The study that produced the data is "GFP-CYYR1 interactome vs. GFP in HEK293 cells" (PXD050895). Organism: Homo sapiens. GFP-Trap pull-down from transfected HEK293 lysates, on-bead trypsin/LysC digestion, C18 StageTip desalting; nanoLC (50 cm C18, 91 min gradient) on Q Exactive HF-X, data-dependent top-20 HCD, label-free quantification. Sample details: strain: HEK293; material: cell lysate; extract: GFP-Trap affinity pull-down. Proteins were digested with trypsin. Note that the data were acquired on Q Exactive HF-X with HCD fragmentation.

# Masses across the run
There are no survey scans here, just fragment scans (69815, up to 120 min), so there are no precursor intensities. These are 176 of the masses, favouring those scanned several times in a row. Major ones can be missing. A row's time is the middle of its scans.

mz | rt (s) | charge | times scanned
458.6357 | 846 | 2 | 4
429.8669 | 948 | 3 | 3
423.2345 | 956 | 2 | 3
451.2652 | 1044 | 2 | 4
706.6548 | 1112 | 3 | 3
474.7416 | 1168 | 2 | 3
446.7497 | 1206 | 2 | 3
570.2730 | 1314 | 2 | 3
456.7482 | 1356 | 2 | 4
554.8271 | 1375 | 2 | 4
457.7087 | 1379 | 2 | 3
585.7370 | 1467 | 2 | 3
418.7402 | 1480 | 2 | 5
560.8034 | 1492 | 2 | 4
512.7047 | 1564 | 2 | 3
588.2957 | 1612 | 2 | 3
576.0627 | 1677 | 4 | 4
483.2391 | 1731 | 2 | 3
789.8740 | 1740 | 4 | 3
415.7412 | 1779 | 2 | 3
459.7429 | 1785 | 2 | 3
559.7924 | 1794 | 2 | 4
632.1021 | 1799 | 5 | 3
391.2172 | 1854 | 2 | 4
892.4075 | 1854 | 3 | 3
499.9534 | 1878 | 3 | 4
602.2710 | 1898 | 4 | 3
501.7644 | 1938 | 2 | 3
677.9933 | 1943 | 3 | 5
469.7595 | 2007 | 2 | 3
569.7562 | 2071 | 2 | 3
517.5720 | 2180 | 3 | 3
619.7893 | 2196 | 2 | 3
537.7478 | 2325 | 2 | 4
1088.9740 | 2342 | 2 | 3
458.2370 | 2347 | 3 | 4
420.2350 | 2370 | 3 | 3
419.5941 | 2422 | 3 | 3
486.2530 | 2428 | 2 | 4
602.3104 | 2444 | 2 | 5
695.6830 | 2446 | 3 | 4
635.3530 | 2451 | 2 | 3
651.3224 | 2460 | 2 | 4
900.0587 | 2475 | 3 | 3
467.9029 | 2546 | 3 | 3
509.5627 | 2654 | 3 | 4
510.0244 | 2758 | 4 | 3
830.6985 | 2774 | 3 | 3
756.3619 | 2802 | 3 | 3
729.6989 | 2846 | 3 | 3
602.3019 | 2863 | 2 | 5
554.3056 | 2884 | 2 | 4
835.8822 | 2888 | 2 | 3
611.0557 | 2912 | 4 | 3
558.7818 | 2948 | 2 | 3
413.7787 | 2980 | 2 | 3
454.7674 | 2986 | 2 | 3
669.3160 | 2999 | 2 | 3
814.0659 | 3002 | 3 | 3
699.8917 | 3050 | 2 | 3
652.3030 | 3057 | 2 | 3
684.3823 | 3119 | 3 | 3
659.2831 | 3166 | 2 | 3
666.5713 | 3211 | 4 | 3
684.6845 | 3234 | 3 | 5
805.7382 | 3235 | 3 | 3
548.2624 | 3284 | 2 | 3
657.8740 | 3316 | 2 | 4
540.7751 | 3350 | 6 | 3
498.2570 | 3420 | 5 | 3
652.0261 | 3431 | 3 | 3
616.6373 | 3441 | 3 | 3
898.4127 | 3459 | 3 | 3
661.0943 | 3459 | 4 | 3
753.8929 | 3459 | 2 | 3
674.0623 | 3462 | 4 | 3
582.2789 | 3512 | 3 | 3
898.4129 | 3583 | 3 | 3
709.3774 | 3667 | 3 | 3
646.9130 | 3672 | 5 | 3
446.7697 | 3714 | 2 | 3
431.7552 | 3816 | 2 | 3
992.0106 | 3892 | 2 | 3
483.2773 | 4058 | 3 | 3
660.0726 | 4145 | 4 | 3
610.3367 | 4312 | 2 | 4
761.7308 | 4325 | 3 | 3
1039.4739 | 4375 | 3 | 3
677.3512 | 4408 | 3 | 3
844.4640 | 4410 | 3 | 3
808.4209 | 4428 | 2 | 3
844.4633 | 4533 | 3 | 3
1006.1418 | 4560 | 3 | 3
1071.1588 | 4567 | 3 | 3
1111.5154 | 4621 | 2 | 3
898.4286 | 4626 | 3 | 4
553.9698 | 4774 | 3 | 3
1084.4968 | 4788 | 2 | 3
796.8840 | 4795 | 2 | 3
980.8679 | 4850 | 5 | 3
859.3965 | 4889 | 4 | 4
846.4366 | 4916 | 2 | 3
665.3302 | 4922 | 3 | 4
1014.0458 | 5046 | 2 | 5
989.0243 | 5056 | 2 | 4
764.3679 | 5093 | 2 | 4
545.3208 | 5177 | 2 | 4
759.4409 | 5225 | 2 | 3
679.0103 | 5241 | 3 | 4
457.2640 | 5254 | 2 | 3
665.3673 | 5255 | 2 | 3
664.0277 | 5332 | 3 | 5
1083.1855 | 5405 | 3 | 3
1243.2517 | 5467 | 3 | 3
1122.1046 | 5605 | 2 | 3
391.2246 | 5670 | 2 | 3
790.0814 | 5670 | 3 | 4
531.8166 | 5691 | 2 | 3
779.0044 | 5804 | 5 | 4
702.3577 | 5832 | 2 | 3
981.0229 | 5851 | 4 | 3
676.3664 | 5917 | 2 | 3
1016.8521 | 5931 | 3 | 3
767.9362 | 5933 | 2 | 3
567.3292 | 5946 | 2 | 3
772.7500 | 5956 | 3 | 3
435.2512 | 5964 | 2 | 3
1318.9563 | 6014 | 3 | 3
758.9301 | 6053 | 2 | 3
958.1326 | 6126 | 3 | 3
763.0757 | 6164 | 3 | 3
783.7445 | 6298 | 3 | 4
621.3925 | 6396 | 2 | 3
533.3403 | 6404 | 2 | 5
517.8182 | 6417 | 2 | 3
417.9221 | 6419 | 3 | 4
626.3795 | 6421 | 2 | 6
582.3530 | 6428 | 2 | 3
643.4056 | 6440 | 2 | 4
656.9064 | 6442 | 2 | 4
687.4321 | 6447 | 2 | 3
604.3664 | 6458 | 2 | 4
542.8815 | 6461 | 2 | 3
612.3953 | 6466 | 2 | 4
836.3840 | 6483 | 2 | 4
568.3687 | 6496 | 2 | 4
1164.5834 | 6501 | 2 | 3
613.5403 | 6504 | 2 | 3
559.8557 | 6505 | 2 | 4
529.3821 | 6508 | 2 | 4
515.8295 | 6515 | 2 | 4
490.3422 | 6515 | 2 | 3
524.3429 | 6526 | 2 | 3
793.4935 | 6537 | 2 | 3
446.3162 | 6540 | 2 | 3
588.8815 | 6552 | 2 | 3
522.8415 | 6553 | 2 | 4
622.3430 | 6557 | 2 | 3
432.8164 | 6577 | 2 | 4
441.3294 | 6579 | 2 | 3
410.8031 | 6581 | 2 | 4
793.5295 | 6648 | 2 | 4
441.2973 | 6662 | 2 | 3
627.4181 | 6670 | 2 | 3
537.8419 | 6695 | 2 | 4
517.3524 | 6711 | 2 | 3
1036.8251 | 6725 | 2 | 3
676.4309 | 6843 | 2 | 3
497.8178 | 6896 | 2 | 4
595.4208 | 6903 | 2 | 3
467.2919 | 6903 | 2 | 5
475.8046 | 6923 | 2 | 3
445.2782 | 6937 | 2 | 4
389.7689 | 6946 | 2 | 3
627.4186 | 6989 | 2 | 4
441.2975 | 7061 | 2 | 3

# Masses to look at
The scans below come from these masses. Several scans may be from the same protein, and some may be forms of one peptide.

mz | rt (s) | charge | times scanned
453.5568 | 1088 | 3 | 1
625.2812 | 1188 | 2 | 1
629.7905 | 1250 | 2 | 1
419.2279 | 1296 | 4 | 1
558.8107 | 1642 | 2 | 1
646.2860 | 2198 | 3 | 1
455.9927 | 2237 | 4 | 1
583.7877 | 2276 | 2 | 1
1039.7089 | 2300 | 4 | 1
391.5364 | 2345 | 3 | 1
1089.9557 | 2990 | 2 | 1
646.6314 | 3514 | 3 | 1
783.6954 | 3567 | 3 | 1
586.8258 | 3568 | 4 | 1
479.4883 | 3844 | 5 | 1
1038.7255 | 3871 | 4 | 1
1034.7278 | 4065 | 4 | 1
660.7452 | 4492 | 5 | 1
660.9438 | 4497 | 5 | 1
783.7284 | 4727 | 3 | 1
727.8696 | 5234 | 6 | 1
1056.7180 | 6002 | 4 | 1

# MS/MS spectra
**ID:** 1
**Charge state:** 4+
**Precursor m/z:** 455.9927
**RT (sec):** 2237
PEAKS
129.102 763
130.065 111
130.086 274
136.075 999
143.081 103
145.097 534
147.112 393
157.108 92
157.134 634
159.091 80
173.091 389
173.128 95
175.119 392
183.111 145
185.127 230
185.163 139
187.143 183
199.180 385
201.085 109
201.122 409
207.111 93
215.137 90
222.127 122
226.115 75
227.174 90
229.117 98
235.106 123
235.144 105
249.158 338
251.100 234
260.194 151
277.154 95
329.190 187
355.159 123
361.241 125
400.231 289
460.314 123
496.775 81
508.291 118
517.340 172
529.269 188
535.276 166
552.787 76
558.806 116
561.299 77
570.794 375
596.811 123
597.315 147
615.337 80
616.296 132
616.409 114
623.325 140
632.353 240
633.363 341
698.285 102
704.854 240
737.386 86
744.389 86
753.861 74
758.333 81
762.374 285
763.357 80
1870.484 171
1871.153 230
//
Fragment assignments:
imm(Y)	136.075
y1-H2O	157.108
a2	157.134
y1	175.119
b2	185.127
y10++	558.806
y11++	623.325
y12++	704.854
y13-NH3++	753.861
y13++	762.374
Likeliest peptide: ALIDYENSNKALDKAR [highly likely, 90%]
Protein: Sorting nexin-5 (SNX5, Q9Y5X3)
Likely also present: RTAAENDFVTLK, 3+, precursor 455.58. Ions: y1 147.112, y2 260.194, b3 329.190, y3 361.241, b5 529.269, b7 758.333

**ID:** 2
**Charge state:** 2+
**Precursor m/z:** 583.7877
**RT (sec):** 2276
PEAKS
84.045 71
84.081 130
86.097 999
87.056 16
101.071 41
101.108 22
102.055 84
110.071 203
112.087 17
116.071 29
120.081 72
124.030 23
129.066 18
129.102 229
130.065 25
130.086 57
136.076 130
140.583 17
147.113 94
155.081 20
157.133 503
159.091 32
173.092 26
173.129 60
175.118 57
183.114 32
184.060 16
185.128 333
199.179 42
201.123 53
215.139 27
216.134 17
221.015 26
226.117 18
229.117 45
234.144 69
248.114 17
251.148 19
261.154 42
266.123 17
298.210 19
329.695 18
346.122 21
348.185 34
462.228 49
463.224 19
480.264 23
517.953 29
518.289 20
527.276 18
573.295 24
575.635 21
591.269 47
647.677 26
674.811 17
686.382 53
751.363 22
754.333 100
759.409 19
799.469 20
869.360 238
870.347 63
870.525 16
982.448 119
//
Fragment assignments:
imm(E-H2O)	84.045
imm(K-NH3)	84.081
imm(L/I)	86.097
imm(N)	87.056
imm(K)	101.108
imm(E)	102.055
y1-H2O	129.102
y1-NH3	130.086
imm(Y)	136.076
y1	147.113
a2	157.133
b2	185.128
int(ID-CO)	201.123
int(ID)	229.117
y2	261.154
b3	298.210
y3	348.185
y4	462.228
y5	591.269
y6	754.333
y7	869.360
y8	982.448
Likeliest peptide: ALIDYENSNK [almost certain, 99%]
Protein: Sorting nexin-5 (SNX5, Q9Y5X3)

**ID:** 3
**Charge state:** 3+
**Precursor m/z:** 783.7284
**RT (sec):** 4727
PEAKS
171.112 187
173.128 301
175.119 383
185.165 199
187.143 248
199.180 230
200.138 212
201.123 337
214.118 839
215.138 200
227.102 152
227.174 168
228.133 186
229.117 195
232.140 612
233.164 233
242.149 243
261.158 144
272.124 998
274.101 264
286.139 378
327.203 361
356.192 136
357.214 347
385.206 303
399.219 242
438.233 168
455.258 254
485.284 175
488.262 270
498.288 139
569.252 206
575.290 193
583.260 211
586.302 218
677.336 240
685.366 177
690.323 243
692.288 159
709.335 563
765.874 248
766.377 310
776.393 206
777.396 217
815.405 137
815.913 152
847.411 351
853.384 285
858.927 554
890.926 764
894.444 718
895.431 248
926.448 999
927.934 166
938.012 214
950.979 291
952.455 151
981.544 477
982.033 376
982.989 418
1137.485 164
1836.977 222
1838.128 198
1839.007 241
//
Fragment assignments:
y1	175.119
y2	232.140
b3	272.124
int(GDL)	286.139
a4	357.214
b4	385.206
int(GDLL)	399.219
b5	498.288
y12-CH4SO++	677.336
y12++	709.335
y13++	765.874
y13++ isotope	766.377
y14++	847.411
y15-CH4SO++	858.927
y15++	890.926
y16-CH4SO++	894.444
y16++	926.448
y17++	982.989
Likeliest peptide: VGDLLASYIPEDEALM(ox)LRDGR [highly likely, 90%]
Protein: Sodium channel modifier 1 (SCNM1, Q9BWG6)

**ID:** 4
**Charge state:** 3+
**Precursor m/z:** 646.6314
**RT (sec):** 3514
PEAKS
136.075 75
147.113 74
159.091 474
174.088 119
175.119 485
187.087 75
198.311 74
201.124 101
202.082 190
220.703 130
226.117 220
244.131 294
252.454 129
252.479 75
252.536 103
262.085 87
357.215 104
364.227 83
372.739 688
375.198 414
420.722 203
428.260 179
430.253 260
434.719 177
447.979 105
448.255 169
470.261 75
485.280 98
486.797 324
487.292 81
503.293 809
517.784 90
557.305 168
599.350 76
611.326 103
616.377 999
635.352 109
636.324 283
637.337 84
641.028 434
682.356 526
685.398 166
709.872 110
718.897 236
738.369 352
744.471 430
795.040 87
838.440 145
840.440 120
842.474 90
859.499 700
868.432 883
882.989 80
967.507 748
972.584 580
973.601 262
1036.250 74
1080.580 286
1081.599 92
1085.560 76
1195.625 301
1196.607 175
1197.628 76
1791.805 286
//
Fragment assignments:
imm(W)	159.091
a2	174.088
y1	175.119
b2	202.082
y4	428.260
y5	557.305
y11++	636.324
y6	685.398
y13++	738.369
y10	1085.560
Likeliest peptide: NSNM(ox)GFWDDAVKEVGPR [almost certain, 99%]
Protein: GRB10-interacting GYF protein 2 (GIGYF2, Q6Y7W6)

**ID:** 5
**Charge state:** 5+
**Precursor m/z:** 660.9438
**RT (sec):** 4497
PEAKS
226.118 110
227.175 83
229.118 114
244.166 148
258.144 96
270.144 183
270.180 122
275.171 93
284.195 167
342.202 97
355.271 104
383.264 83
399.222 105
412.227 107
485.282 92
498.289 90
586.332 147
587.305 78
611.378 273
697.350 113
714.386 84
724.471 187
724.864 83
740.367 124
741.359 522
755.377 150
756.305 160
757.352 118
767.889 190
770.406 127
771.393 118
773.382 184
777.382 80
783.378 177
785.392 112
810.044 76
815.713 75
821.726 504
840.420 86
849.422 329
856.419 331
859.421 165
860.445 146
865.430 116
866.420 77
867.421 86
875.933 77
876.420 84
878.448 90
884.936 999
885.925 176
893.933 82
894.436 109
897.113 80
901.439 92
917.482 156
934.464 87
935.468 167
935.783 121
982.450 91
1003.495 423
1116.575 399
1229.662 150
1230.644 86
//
Fragment assignments:
y2-NH3	258.144
b3	270.180
y2	275.171
int(GIL)	284.195
int(ILD)	342.202
a4	355.271
b4	383.264
int(GILD)	399.222
y3	412.227
b6	611.378
y18+++	697.350
y19+++	740.367
y13++	741.359
y7	770.406
y20+++	783.378
y21+++	821.726
y22+++	859.421
y23+++	897.113
y16-H2O++	901.439
y8	917.482
y24+++	935.468
Likeliest peptide: LVGILDILDEENRLPQPSDQHFTSAVHQK selected as M+1 [less likely, 30%]; or LVGILDILDEEN(deam)RLPQPSDQHFTSAVHQK [less likely, 30%]; or LVGILDILDEENRLPQ(deam)PSDQHFTSAVHQK [less likely, 25%]
Protein: Unconventional myosin-VI (MYO6, Q9UM54)

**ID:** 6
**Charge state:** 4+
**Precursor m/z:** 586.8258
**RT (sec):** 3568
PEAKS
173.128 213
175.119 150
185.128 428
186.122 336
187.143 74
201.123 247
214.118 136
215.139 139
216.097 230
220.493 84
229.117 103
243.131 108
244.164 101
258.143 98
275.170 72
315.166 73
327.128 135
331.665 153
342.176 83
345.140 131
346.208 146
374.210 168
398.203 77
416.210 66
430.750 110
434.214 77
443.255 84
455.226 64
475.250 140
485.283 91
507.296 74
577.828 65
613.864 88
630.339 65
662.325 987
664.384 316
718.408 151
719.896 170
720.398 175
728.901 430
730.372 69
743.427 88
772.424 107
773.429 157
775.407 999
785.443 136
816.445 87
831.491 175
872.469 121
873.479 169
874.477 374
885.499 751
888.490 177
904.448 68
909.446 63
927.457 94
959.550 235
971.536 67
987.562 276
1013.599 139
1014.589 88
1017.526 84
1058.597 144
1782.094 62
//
Fragment assignments:
int(SI-CO)	173.128
int(NV-CO)	186.122
int(SI)	201.123
int(NV)	214.118
int(IE-CO)	215.139
int(TN)	216.097
int(LD)	229.117
int(IE)	243.131
y2-NH3	258.143
y2	275.170
int(TNV)	315.166
int(ETN-H2O)	327.128
b5++	331.665
int(ETN)	345.140
y3	346.208
b3	434.214
y8++	443.255
y4	475.250
y9++	507.296
y11++	613.864
b5	662.325
y12++	664.384
y13-H2O++	719.896
y13-NH3++	720.398
y13++	728.901
b6	775.407
y14++	785.443
y8	885.499
b7	888.490
y9	1013.599
b8	1017.526
Likeliest peptide: YNRLDIIETNVKPSILEAQK [almost certain, 99%]
Protein: Elongator complex protein 1 (ELP1, O95163)

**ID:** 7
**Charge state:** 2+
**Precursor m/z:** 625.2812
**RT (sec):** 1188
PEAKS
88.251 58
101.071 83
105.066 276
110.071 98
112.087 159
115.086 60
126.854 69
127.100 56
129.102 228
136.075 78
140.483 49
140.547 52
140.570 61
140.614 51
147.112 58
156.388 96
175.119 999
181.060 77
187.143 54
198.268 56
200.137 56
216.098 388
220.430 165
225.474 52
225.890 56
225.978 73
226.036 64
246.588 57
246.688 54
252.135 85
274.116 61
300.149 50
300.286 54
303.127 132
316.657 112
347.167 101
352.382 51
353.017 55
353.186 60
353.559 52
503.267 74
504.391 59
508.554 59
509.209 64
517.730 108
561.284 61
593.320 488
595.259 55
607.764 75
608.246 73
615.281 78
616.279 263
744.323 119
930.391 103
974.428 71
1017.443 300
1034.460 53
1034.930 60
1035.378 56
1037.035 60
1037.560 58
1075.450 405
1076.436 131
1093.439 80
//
Fragment assignments:
imm(Q)	101.071
imm(R-NH3)	112.087
y1	175.119
b2	216.098
int(SW)	274.116
b3	303.127
y5++	316.657
y3	347.167
y4	503.267
y8++	517.730
y5-NH3	615.281
parent-H2O++	616.279
y6-NH3	744.323
y7-NH3	930.391
y8-NH3	1017.443
y8	1034.460
b9	1075.450
Likeliest peptide: SQSWEERGDR [almost certain, 98%]
Protein: GRB10-interacting GYF protein 2 (GIGYF2, Q6Y7W6)

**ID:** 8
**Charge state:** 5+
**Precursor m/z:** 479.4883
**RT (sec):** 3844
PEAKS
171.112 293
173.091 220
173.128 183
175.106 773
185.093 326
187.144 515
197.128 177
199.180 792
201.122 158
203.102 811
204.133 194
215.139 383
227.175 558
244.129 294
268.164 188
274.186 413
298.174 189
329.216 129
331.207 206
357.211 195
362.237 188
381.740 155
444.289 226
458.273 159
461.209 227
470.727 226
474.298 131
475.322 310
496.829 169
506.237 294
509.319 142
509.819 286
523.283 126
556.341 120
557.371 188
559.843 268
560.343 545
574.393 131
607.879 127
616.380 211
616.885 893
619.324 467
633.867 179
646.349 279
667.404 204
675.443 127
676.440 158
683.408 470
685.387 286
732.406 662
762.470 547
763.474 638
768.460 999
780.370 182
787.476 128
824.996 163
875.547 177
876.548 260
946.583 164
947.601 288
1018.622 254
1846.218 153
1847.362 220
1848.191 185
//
Fragment assignments:
y2	204.133
y4-NH3	357.211
b10-H2O++	560.343
b11++	633.867
y7	646.349
b12++	683.408
b14++	768.460
b15++	824.996
Likeliest peptide: LHRLPIPRPGEVLGLVGTNGIGK [highly likely, 90%]
Protein: ATP-binding cassette sub-family E member 1 (ABCE1, P61221)

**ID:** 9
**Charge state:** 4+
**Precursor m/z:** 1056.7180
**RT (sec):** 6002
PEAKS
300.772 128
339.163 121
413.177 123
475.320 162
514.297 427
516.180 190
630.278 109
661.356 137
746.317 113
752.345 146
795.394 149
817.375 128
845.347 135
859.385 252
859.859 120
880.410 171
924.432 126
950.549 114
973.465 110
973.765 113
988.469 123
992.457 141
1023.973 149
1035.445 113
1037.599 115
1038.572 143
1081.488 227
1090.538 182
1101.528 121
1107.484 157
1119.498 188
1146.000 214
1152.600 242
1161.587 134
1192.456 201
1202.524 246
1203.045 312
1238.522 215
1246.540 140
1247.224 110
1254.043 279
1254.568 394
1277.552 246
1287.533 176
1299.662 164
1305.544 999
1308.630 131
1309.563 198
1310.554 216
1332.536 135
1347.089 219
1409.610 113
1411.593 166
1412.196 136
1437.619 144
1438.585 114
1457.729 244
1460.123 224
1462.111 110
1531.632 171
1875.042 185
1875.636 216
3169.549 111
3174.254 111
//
Fragment assignments:
int(PEW)	413.177
y4	475.320
y9	950.549
y26+++	973.765
y18++	988.469
y19++	1023.973
y10	1037.599
y20++	1081.488
y21++	1146.000
y11	1152.600
b12	1192.456
y23++	1254.043
a13	1277.552
b13-H2O	1287.533
y12	1299.662
b13	1305.544
y24++	1347.089
y25++	1411.593
y14	1457.729
y26++	1460.123
b15	1531.632
Likeliest peptide: SGSGSIDDDRDSLPEWCLEDAEEEMGTFDSSGAFLSLKK [highly likely, 90%]
Protein: GRB10-interacting GYF protein 2 (GIGYF2, Q6Y7W6)
Likely also present: ALESSEELLETANQTLQAMDSEDFPQAAK, 3+, precursor 1056.16. Ions: y6 661.356, y9 992.457, y10 1107.484, y11 1238.522, y12 1309.563, y13 1437.619

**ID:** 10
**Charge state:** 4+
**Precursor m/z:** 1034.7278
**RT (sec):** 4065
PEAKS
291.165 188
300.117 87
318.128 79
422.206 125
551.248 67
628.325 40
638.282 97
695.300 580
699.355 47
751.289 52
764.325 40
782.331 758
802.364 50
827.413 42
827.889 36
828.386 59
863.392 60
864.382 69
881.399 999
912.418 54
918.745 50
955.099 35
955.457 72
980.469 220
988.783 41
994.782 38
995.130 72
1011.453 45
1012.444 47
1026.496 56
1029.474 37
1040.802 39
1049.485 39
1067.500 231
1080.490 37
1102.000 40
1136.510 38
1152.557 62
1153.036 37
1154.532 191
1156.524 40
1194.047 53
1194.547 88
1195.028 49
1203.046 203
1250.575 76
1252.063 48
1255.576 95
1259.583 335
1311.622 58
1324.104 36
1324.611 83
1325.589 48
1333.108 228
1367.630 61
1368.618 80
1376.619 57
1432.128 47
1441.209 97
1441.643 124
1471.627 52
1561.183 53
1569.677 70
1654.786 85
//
Fragment assignments:
y3	291.165
int(SET-H2O)	300.117
int(SET)	318.128
y4	422.206
y5	551.248
b5	628.325
y6	638.282
y7	695.300
y8-H2O	764.325
y8	782.331
b22+++	802.364
b7	827.413
b15++	827.889
b15++ isotope	828.386
y9-H2O	863.392
y9-NH3	864.382
y9	881.399
y10	980.469
b27+++	994.782
y11-H2O	1049.485
y11	1067.500
b20++	1102.000
y12-H2O	1136.510
y12	1154.532
b22-H2O++	1194.047
b22-H2O++ isotope	1194.547
b22++	1203.046
b23-H2O++	1250.575
y13	1255.576
b23++	1259.583
b24-H2O++	1324.104
b24-NH3++	1324.611
b24++	1333.108
b25-H2O++	1367.630
b25++	1376.619
b15	1654.786
Likeliest peptide: ELKEQAQQAGLDDEVPHGQESDLFSETSSVVSGSEMSGK [almost certain, 99%]
Protein: Elongator complex protein 1 (ELP1, O95163)

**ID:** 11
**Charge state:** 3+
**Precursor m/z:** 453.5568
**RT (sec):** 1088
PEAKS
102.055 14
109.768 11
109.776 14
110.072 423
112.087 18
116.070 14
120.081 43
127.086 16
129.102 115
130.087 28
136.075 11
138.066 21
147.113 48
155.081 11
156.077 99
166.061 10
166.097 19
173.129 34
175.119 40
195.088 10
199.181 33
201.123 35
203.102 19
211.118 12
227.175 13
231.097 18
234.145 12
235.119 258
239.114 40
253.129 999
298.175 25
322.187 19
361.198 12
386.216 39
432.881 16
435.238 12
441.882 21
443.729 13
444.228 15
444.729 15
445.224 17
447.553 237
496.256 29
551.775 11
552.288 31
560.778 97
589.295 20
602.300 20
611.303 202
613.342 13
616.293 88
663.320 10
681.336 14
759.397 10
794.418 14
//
Fragment assignments:
imm(E)	102.055
imm(H)	110.072
imm(R-NH3)	112.087
imm(F)	120.081
y1	175.119
a2	211.118
b2	239.114
y4	386.216
parent-H2O+++	447.553
y9++	496.256
y10-H2O++	551.775
y10++	560.778
y11-H2O++	602.300
y11++	611.303
y7-NH3	759.397
Likeliest peptide: HTENTFSRPGGR [highly likely, 90%]
Protein: Caldesmon (CALD1, Q05682)

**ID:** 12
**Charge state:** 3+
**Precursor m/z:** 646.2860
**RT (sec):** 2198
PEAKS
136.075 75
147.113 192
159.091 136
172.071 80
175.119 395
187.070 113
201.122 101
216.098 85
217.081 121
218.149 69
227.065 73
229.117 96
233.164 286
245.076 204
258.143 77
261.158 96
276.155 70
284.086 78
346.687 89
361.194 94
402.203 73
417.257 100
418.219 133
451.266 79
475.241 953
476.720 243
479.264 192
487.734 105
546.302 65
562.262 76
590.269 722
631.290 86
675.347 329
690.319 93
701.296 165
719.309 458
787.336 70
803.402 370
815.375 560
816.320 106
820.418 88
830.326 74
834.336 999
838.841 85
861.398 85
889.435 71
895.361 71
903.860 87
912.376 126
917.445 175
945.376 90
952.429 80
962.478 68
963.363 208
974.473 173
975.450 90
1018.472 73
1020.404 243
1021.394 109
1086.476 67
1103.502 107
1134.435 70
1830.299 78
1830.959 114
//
Fragment assignments:
imm(W)	159.091
int(NG)	172.071
y1	175.119
int(GE)	187.070
int(ED-CO)	217.081
int(ED-H2O)	227.065
a2	233.164
int(ED)	245.076
b2	261.158
y2	361.194
b6++	402.203
b3	417.257
y3	418.219
y4	475.241
b8++	487.734
b4	546.302
int(FREE)	562.262
y5	590.269
b5	675.347
y6-H2O	701.296
y6	719.309
b6	803.402
y7-H2O	816.320
y14-NH3++	830.326
y7	834.336
y14++	838.841
y15-NH3++	903.860
y15++	912.376
b7	917.445
y8-H2O	945.376
y8	963.363
b8	974.473
y9	1020.404
b9-NH3	1086.476
b9	1103.502
y10	1134.435
Likeliest peptide: IFREEQNGEDEDGGWR [almost certain, 99%]
Protein: GRB10-interacting GYF protein 2 (GIGYF2, Q6Y7W6)

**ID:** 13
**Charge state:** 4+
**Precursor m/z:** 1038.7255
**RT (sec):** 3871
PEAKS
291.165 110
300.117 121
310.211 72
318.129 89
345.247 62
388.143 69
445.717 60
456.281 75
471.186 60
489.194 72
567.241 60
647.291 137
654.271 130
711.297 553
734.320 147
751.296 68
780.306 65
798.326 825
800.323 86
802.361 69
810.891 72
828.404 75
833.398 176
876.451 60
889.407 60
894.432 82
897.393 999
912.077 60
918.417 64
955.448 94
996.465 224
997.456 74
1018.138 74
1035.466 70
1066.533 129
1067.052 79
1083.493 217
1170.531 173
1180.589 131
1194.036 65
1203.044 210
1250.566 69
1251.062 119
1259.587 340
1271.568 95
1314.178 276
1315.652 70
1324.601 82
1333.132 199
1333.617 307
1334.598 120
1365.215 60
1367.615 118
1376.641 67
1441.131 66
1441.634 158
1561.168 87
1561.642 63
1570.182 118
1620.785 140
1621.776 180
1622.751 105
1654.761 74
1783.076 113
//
Relative to scan 10, the neutral mass is about 15.99 Da heavier. Shared peaks include scan 10's b15, b22++, b22+++, b23++, b24++, b25++ and y3. Shifted by that mass: that scan's y5 to 567.241, y6 to 654.271, y7 to 711.297, y8 to 798.326, y9 to 897.393.
Fragment assignments:
y3	291.165
int(SET-H2O)	300.117
int(SET)	318.129
y5	567.241
y6	654.271
y7	711.297
y8-H2O	780.306
y8	798.326
b22+++	802.361
y9-CH4SO	833.398
y9	897.393
y10	996.465
b10-NH3	1066.533
y11	1083.493
y12	1170.531
b22-H2O++	1194.036
b22++	1203.044
b23-H2O++	1250.566
b23-NH3++	1251.062
b23++	1259.587
y13	1271.568
b24-NH3++	1324.601
b24++	1333.132
b25-H2O++	1367.615
b25++	1376.641
b26++	1441.131
b26++ isotope	1441.634
b29-NH3++	1570.182
b15	1654.761
Likeliest peptide: ELKEQAQQAGLDDEVPHGQESDLFSETSSVVSGSEM(ox)SGK [highly likely, 90%]
Protein: Elongator complex protein 1 (ELP1, O95163)

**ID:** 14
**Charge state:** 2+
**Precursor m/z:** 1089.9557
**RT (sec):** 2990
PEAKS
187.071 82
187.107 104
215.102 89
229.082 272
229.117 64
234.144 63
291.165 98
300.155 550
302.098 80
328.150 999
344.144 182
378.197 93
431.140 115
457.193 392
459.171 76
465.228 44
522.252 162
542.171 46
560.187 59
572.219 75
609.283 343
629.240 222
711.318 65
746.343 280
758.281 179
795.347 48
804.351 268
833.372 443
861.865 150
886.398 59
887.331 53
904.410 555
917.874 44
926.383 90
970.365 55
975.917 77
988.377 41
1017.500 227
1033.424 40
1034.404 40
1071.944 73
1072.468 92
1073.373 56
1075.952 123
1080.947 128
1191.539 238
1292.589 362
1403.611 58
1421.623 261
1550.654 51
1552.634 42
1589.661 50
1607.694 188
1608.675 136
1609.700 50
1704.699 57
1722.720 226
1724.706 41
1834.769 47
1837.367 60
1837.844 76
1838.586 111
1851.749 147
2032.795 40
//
Fragment assignments:
int(GE)	187.071
int(DV-CO)	187.107
int(DV)	215.102
b2	229.082
int(VE)	229.117
y2	234.144
y3	291.165
a3	300.155
int(EDG)	302.098
b3	328.150
int(DVE)	344.144
y4	378.197
int(EDGE)	431.140
b4	457.193
int(DVED)	459.171
y5	465.228
y6	522.252
b5	572.219
y7	609.283
b6	629.240
y15++	711.318
y8	746.343
b7	758.281
y17-H2O++	795.347
y17++	804.351
y9	833.372
y18++	861.865
y10-H2O	886.398
b8	887.331
y10	904.410
y19-NH3++	917.874
y19++	926.383
b9-H2O	970.365
y20++	975.917
b9	988.377
y11	1017.500
y21++	1033.424
b10-H2O	1073.373
parent-H2O++	1080.947
y13	1191.539
y14	1292.589
y15-H2O	1403.611
y15	1421.623
b15-H2O	1552.634
y17	1607.694
y18-H2O	1704.699
y18	1722.720
y19	1851.749
b21	2032.795
Likeliest peptide: (ac)-ADVEDGEETCALASHSGSSGSK [almost certain, 99%]
Protein: RING-box protein 2 (RNF7, Q9UBF6)

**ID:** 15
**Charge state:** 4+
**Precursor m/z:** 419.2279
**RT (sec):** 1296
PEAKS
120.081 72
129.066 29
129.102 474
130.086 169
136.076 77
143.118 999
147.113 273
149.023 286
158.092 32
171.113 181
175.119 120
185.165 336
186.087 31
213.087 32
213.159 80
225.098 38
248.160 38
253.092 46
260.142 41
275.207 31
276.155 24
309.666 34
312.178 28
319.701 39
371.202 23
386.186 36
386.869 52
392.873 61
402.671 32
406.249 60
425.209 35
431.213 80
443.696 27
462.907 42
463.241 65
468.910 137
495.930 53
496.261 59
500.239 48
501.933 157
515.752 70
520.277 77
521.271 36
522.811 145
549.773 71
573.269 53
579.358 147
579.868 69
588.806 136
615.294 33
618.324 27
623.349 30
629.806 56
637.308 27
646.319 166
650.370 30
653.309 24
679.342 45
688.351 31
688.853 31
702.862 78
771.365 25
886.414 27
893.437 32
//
Fragment assignments:
int(GA)	129.066
y1-H2O	129.102
y1-NH3	130.086
a2	143.118
y1	147.113
b2	171.113
int(LV-CO)	185.165
int(PD)	213.087
int(LV)	213.159
int(DH-CO)	225.098
int(DH)	253.092
int(MK)	260.142
y2	275.207
y5++	309.666
y10+++	392.873
y3	406.249
y11+++	431.213
y12+++	468.910
y13+++	501.933
y9++	520.277
y4	521.271
y10++	588.806
y5	618.324
y11-H2O++	637.308
y11++	646.319
y12++	702.862
Likeliest peptide: GLVLDHGARHPDMKK [almost certain, 99%]
Protein: T-complex protein 1 subunit zeta (CCT6A, P40227) (or a close relative)

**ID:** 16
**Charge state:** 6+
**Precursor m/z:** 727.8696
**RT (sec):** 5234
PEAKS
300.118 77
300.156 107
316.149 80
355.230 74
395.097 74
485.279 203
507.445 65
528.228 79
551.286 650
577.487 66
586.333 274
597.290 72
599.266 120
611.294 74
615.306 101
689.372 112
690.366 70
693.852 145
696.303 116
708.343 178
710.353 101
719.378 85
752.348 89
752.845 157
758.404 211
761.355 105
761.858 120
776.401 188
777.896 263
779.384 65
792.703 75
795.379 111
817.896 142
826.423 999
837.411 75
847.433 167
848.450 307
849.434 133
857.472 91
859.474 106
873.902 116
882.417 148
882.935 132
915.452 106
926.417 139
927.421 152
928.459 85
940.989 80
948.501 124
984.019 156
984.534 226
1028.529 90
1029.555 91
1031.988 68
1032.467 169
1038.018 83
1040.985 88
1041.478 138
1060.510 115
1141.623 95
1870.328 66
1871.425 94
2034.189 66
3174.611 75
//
Fragment assignments:
y15+++	551.286
y5	586.333
y12++	693.852
b11-NH3++	696.303
b12-H2O++	752.348
b12-NH3++	752.845
b12++	761.355
b12++ isotope	761.858
y14++	777.896
b13++	817.896
y15++	826.423
b14-NH3++	873.902
b14++	882.417
b17-H2O++	1031.988
b17-NH3++	1032.467
b17++	1040.985
b17++ isotope	1041.478
y9	1060.510
y21++	1141.623
b28	3174.611
Likeliest peptide: QHEDFVWLHDTLIETTDYAGLIIPPAPTKPDFDGPREK [highly likely, 90%]
Protein: Sorting nexin-5 (SNX5, Q9Y5X3)

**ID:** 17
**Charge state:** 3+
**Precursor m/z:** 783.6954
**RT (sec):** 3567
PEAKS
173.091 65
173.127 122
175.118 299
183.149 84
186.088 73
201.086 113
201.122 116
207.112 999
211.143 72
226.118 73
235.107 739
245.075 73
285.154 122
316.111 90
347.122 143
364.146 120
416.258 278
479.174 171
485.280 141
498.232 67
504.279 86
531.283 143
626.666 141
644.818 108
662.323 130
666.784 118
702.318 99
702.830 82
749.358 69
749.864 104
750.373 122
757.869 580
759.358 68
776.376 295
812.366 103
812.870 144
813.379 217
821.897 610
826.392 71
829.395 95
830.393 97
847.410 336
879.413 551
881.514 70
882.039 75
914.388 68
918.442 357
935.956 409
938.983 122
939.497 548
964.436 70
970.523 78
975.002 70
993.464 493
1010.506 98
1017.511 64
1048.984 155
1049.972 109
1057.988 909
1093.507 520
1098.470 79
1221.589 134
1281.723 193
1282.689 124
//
Fragment assignments:
int(AE-CO)	173.091
y1	175.118
int(AN)	186.088
int(AE)	201.086
a2	207.112
int(QP)	226.118
b2	235.107
int(ED)	245.075
int(AED)	316.111
b3	364.146
y3	416.258
b4	479.174
y4	531.283
y11++	644.818
y5	662.323
b11++	666.784
y13-NH3++	749.358
y13-NH3++ isotope	749.864
y13++	757.869
y6	776.376
y14-NH3++	813.379
y14++	821.897
y7-H2O	829.395
y7-H2O isotope	830.393
y7	847.410
y15++	879.413
b8-H2O	914.388
y8	918.442
y16++	935.956
y17++	993.464
y9	1017.511
y18-H2O++	1048.984
y18++	1057.988
y19++	1093.507
Likeliest peptide: YAEDLDQPERDVAANMDQIR [almost certain, 99%]
Protein: SAM and SH3 domain-containing protein 1 (SASH1, O94885)

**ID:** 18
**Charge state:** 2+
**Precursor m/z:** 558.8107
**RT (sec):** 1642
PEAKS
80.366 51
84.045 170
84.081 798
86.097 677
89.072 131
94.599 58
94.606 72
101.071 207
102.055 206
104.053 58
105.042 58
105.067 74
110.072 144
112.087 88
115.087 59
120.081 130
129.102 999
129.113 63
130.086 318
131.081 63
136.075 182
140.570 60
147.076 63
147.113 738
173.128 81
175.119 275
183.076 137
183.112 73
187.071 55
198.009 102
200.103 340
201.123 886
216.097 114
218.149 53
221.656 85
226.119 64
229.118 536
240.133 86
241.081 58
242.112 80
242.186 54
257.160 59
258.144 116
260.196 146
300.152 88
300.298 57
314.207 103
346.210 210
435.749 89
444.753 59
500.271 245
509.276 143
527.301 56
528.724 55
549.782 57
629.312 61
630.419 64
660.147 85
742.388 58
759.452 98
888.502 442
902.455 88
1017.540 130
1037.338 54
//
Fragment assignments:
imm(E-H2O)	84.045
imm(K-NH3)	84.081
imm(L/I)	86.097
imm(E)	102.055
y1-H2O	129.102
y1-NH3	130.086
y1	147.113
a2	201.123
b2	229.118
int(EK-H2O)	240.133
y2-H2O	242.186
int(EK)	258.144
y2	260.196
y7-H2O++	435.749
y7++	444.753
y8-H2O++	500.271
y8++	509.276
y5	630.419
y6	759.452
y7	888.502
y8	1017.540
Likeliest peptide: VEEEEKLLK [almost certain, 99%]
Protein: GRB10-interacting GYF protein 2 (GIGYF2, Q6Y7W6)

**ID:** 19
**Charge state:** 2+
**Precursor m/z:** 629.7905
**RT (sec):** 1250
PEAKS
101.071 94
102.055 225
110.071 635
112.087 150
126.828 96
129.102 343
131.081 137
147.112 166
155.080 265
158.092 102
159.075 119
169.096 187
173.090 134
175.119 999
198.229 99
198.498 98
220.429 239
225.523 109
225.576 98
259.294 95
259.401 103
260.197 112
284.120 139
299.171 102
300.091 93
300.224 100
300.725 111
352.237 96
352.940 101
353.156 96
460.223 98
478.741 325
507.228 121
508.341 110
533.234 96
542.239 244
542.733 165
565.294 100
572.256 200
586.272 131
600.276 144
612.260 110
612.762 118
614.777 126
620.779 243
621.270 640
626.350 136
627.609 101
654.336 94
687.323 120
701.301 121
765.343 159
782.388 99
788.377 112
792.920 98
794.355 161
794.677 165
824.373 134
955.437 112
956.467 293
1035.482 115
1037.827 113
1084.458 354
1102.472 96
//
Fragment assignments:
imm(E)	102.055
imm(H)	110.071
imm(R-NH3)	112.087
a2	131.081
y1-NH3	158.092
b2	159.075
y1	175.119
y8-NH3++	542.239
b9++	542.733
y4	572.256
y9++	586.272
parent-H2O++	620.779
parent-NH3++	621.270
b6	687.323
y5	701.301
b7	824.373
b9	1084.458
Likeliest peptide: SAGWREHMER [almost certain, 99%]
Protein: GRB10-interacting GYF protein 2 (GIGYF2, Q6Y7W6)

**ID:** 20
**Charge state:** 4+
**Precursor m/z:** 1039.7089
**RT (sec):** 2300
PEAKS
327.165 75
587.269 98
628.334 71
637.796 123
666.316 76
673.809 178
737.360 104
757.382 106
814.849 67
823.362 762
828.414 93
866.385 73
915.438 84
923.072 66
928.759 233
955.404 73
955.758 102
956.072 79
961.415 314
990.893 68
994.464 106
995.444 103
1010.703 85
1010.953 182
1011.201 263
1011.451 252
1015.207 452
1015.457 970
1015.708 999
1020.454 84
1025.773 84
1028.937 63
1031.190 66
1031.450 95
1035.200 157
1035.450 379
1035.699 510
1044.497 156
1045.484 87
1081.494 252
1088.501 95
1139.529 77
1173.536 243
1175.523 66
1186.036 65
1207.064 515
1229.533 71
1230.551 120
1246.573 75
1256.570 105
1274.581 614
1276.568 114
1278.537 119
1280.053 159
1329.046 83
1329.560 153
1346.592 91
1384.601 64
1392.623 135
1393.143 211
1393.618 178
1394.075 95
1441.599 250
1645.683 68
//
Fragment assignments:
int(TPQ)	327.165
b11++	587.269
b6	628.334
b12++	637.796
y5	666.316
y11++	673.809
y6	737.360
b7	757.382
y14-NH3++	814.849
y14++	823.362
b8	828.414
y7	866.385
b9	915.438
y26+++	961.415
y17++	990.893
y8	994.464
parent-H3PO4++++	1015.207
parent-H3PO4++++ isotope	1015.457
parent-H3PO4++++ 2nd isotope	1015.708
b29+++	1025.773
parent-H2O++++	1035.200
parent-NH3++++	1035.450
parent-NH3++++ isotope	1035.699
b10	1044.497
y9	1081.494
b21++	1088.501
b11	1173.536
y22-H3PO4++	1186.036
b24-H3PO4++	1207.064
y23-H3PO4++	1229.533
b12-H2O	1256.570
b12	1274.581
y23++	1278.537
y24-H3PO4++	1280.053
y24++	1329.046
y11-NH3	1329.560
y11	1346.592
y25-NH3++	1384.601
y26-H3PO4++	1392.623
y26++	1441.599
b31++	1645.683
Likeliest peptide: TDRVGVEASEETPQTSSSSARPGT(ph)PSDHQSQEASQFER [more likely than not, 70%]; or TDRVGVEASEETPQTSSS(ph)SARPGTPSDHQSQEASQFER [less likely, 5%]
Positional isomers that this scan does not fully resolve.
Protein: GRB10-interacting GYF protein 2 (GIGYF2, Q6Y7W6), if the peptide is right

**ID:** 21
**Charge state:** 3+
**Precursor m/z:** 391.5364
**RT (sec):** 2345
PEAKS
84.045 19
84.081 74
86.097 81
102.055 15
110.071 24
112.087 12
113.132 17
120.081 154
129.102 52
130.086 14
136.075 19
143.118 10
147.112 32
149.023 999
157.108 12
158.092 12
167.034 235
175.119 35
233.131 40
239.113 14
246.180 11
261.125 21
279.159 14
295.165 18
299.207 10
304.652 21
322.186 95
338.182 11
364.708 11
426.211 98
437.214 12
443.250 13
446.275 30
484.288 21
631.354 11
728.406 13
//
Fragment assignments:
imm(E-H2O)	84.045
imm(E)	102.055
imm(R-NH3)	112.087
imm(F)	120.081
b2++	157.108
y1-NH3	158.092
y1	175.119
b4++	295.165
y2	322.186
b6++	426.211
y3	437.214
b3-NH3	443.250
Likeliest peptide: RRFEFDFR [almost certain, 99%]
Protein: GRB10-interacting GYF protein 2 (GIGYF2, Q6Y7W6)
Likely also present: KGLFPFTHVK, 3+, precursor 391.90. Ions: y1 147.112, y2 246.180, b3 299.207, b4 446.275, y4 484.288, y5 631.354, y6 728.406

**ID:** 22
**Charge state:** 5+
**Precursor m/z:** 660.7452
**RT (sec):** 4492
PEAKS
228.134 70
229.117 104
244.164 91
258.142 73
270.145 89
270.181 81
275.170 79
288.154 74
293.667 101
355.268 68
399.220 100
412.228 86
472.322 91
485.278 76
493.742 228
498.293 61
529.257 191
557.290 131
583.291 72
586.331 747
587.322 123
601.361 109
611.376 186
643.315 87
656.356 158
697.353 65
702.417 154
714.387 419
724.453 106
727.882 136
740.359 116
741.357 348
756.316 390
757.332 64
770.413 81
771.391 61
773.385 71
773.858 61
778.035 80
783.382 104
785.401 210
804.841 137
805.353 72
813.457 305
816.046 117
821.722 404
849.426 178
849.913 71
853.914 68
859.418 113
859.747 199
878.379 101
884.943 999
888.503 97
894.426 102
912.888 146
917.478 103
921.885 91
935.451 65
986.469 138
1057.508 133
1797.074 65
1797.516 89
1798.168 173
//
Fragment assignments:
y2-NH3	258.142
b3	270.181
y2	275.170
int(GILD)	399.220
y3	412.228
y10-NH3++	583.291
b6	611.376
y18+++	697.353
b7	724.453
y19+++	740.359
y13++	741.357
y7	770.413
y20+++	783.382
y21+++	821.722
y15++	853.914
y22+++	859.418
y22+++ isotope	859.747
y8	917.478
y24+++	935.451
Likeliest peptide: LVGILDILDEENRLPQPSDQHFTSAVHQK [almost certain, 99%]
Protein: Unconventional myosin-VI (MYO6, Q9UM54)

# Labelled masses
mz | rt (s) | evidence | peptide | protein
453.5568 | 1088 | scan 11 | HTENTFSRPGGR | CALD1
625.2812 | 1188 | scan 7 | SQSWEERGDR | GIGYF2
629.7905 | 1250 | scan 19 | SAGWREHMER | GIGYF2
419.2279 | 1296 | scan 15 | GLVLDHGARHPDMKK | CCT6A (or a close relative)
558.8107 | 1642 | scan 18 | VEEEEKLLK | GIGYF2
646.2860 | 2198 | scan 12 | IFREEQNGEDEDGGWR | GIGYF2
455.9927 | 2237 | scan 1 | ALIDYENSNKALDKAR | SNX5
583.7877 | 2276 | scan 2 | ALIDYENSNK | SNX5
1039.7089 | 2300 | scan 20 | TDRVGVEASEETPQTSSSSARPGT(ph)PSDHQSQEASQFER (uncertain) | GIGYF2, if the peptide is right
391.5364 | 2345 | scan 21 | RRFEFDFR | GIGYF2
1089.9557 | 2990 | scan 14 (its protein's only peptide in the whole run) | (ac)-ADVEDGEETCALASHSGSSGSK | RNF7 (rests on one peptide)
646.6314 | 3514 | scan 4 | NSNM(ox)GFWDDAVKEVGPR | GIGYF2
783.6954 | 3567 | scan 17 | YAEDLDQPERDVAANMDQIR | SASH1
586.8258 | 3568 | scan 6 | YNRLDIIETNVKPSILEAQK | ELP1
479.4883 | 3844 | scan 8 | LHRLPIPRPGEVLGLVGTNGIGK | ABCE1
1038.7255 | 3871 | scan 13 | ELKEQAQQAGLDDEVPHGQESDLFSETSSVVSGSEM(ox)SGK | ELP1
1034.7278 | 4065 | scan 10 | ELKEQAQQAGLDDEVPHGQESDLFSETSSVVSGSEMSGK | ELP1
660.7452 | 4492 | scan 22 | LVGILDILDEENRLPQPSDQHFTSAVHQK | MYO6
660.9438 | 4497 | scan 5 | LVGILDILDEENRLPQPSDQHFTSAVHQK selected as M+1 (modification uncertain) | MYO6
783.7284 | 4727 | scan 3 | VGDLLASYIPEDEALM(ox)LRDGR | SCNM1
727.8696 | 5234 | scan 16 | QHEDFVWLHDTLIETTDYAGLIIPPAPTKPDFDGPREK | SNX5
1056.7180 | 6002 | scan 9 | SGSGSIDDDRDSLPEWCLEDAEEEMGTFDSSGAFLSLKK | GIGYF2

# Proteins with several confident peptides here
- Scans 1, 2 and 16: 3 peptides of Sorting nexin-5 (SNX5, Q9Y5X3). These scans cover residues 68-105 and 315-330 of its 404 residues.
- Scans 4, 7, 9, 12, 18, 19 and 21: 7 peptides of GRB10-interacting GYF protein 2 (GIGYF2, Q6Y7W6). These scans cover residues 158-167, 206-221, 242-251, 253-260, 273-311, 1073-1089 and 1115-1123 of its 1299 residues. Scan 20 may belong here too.
- Scans 6, 10 and 13: 2 peptides of Elongator complex protein 1 (ELP1, O95163). These scans cover residues 1099-1118 and 1143-1181 of its 1332 residues.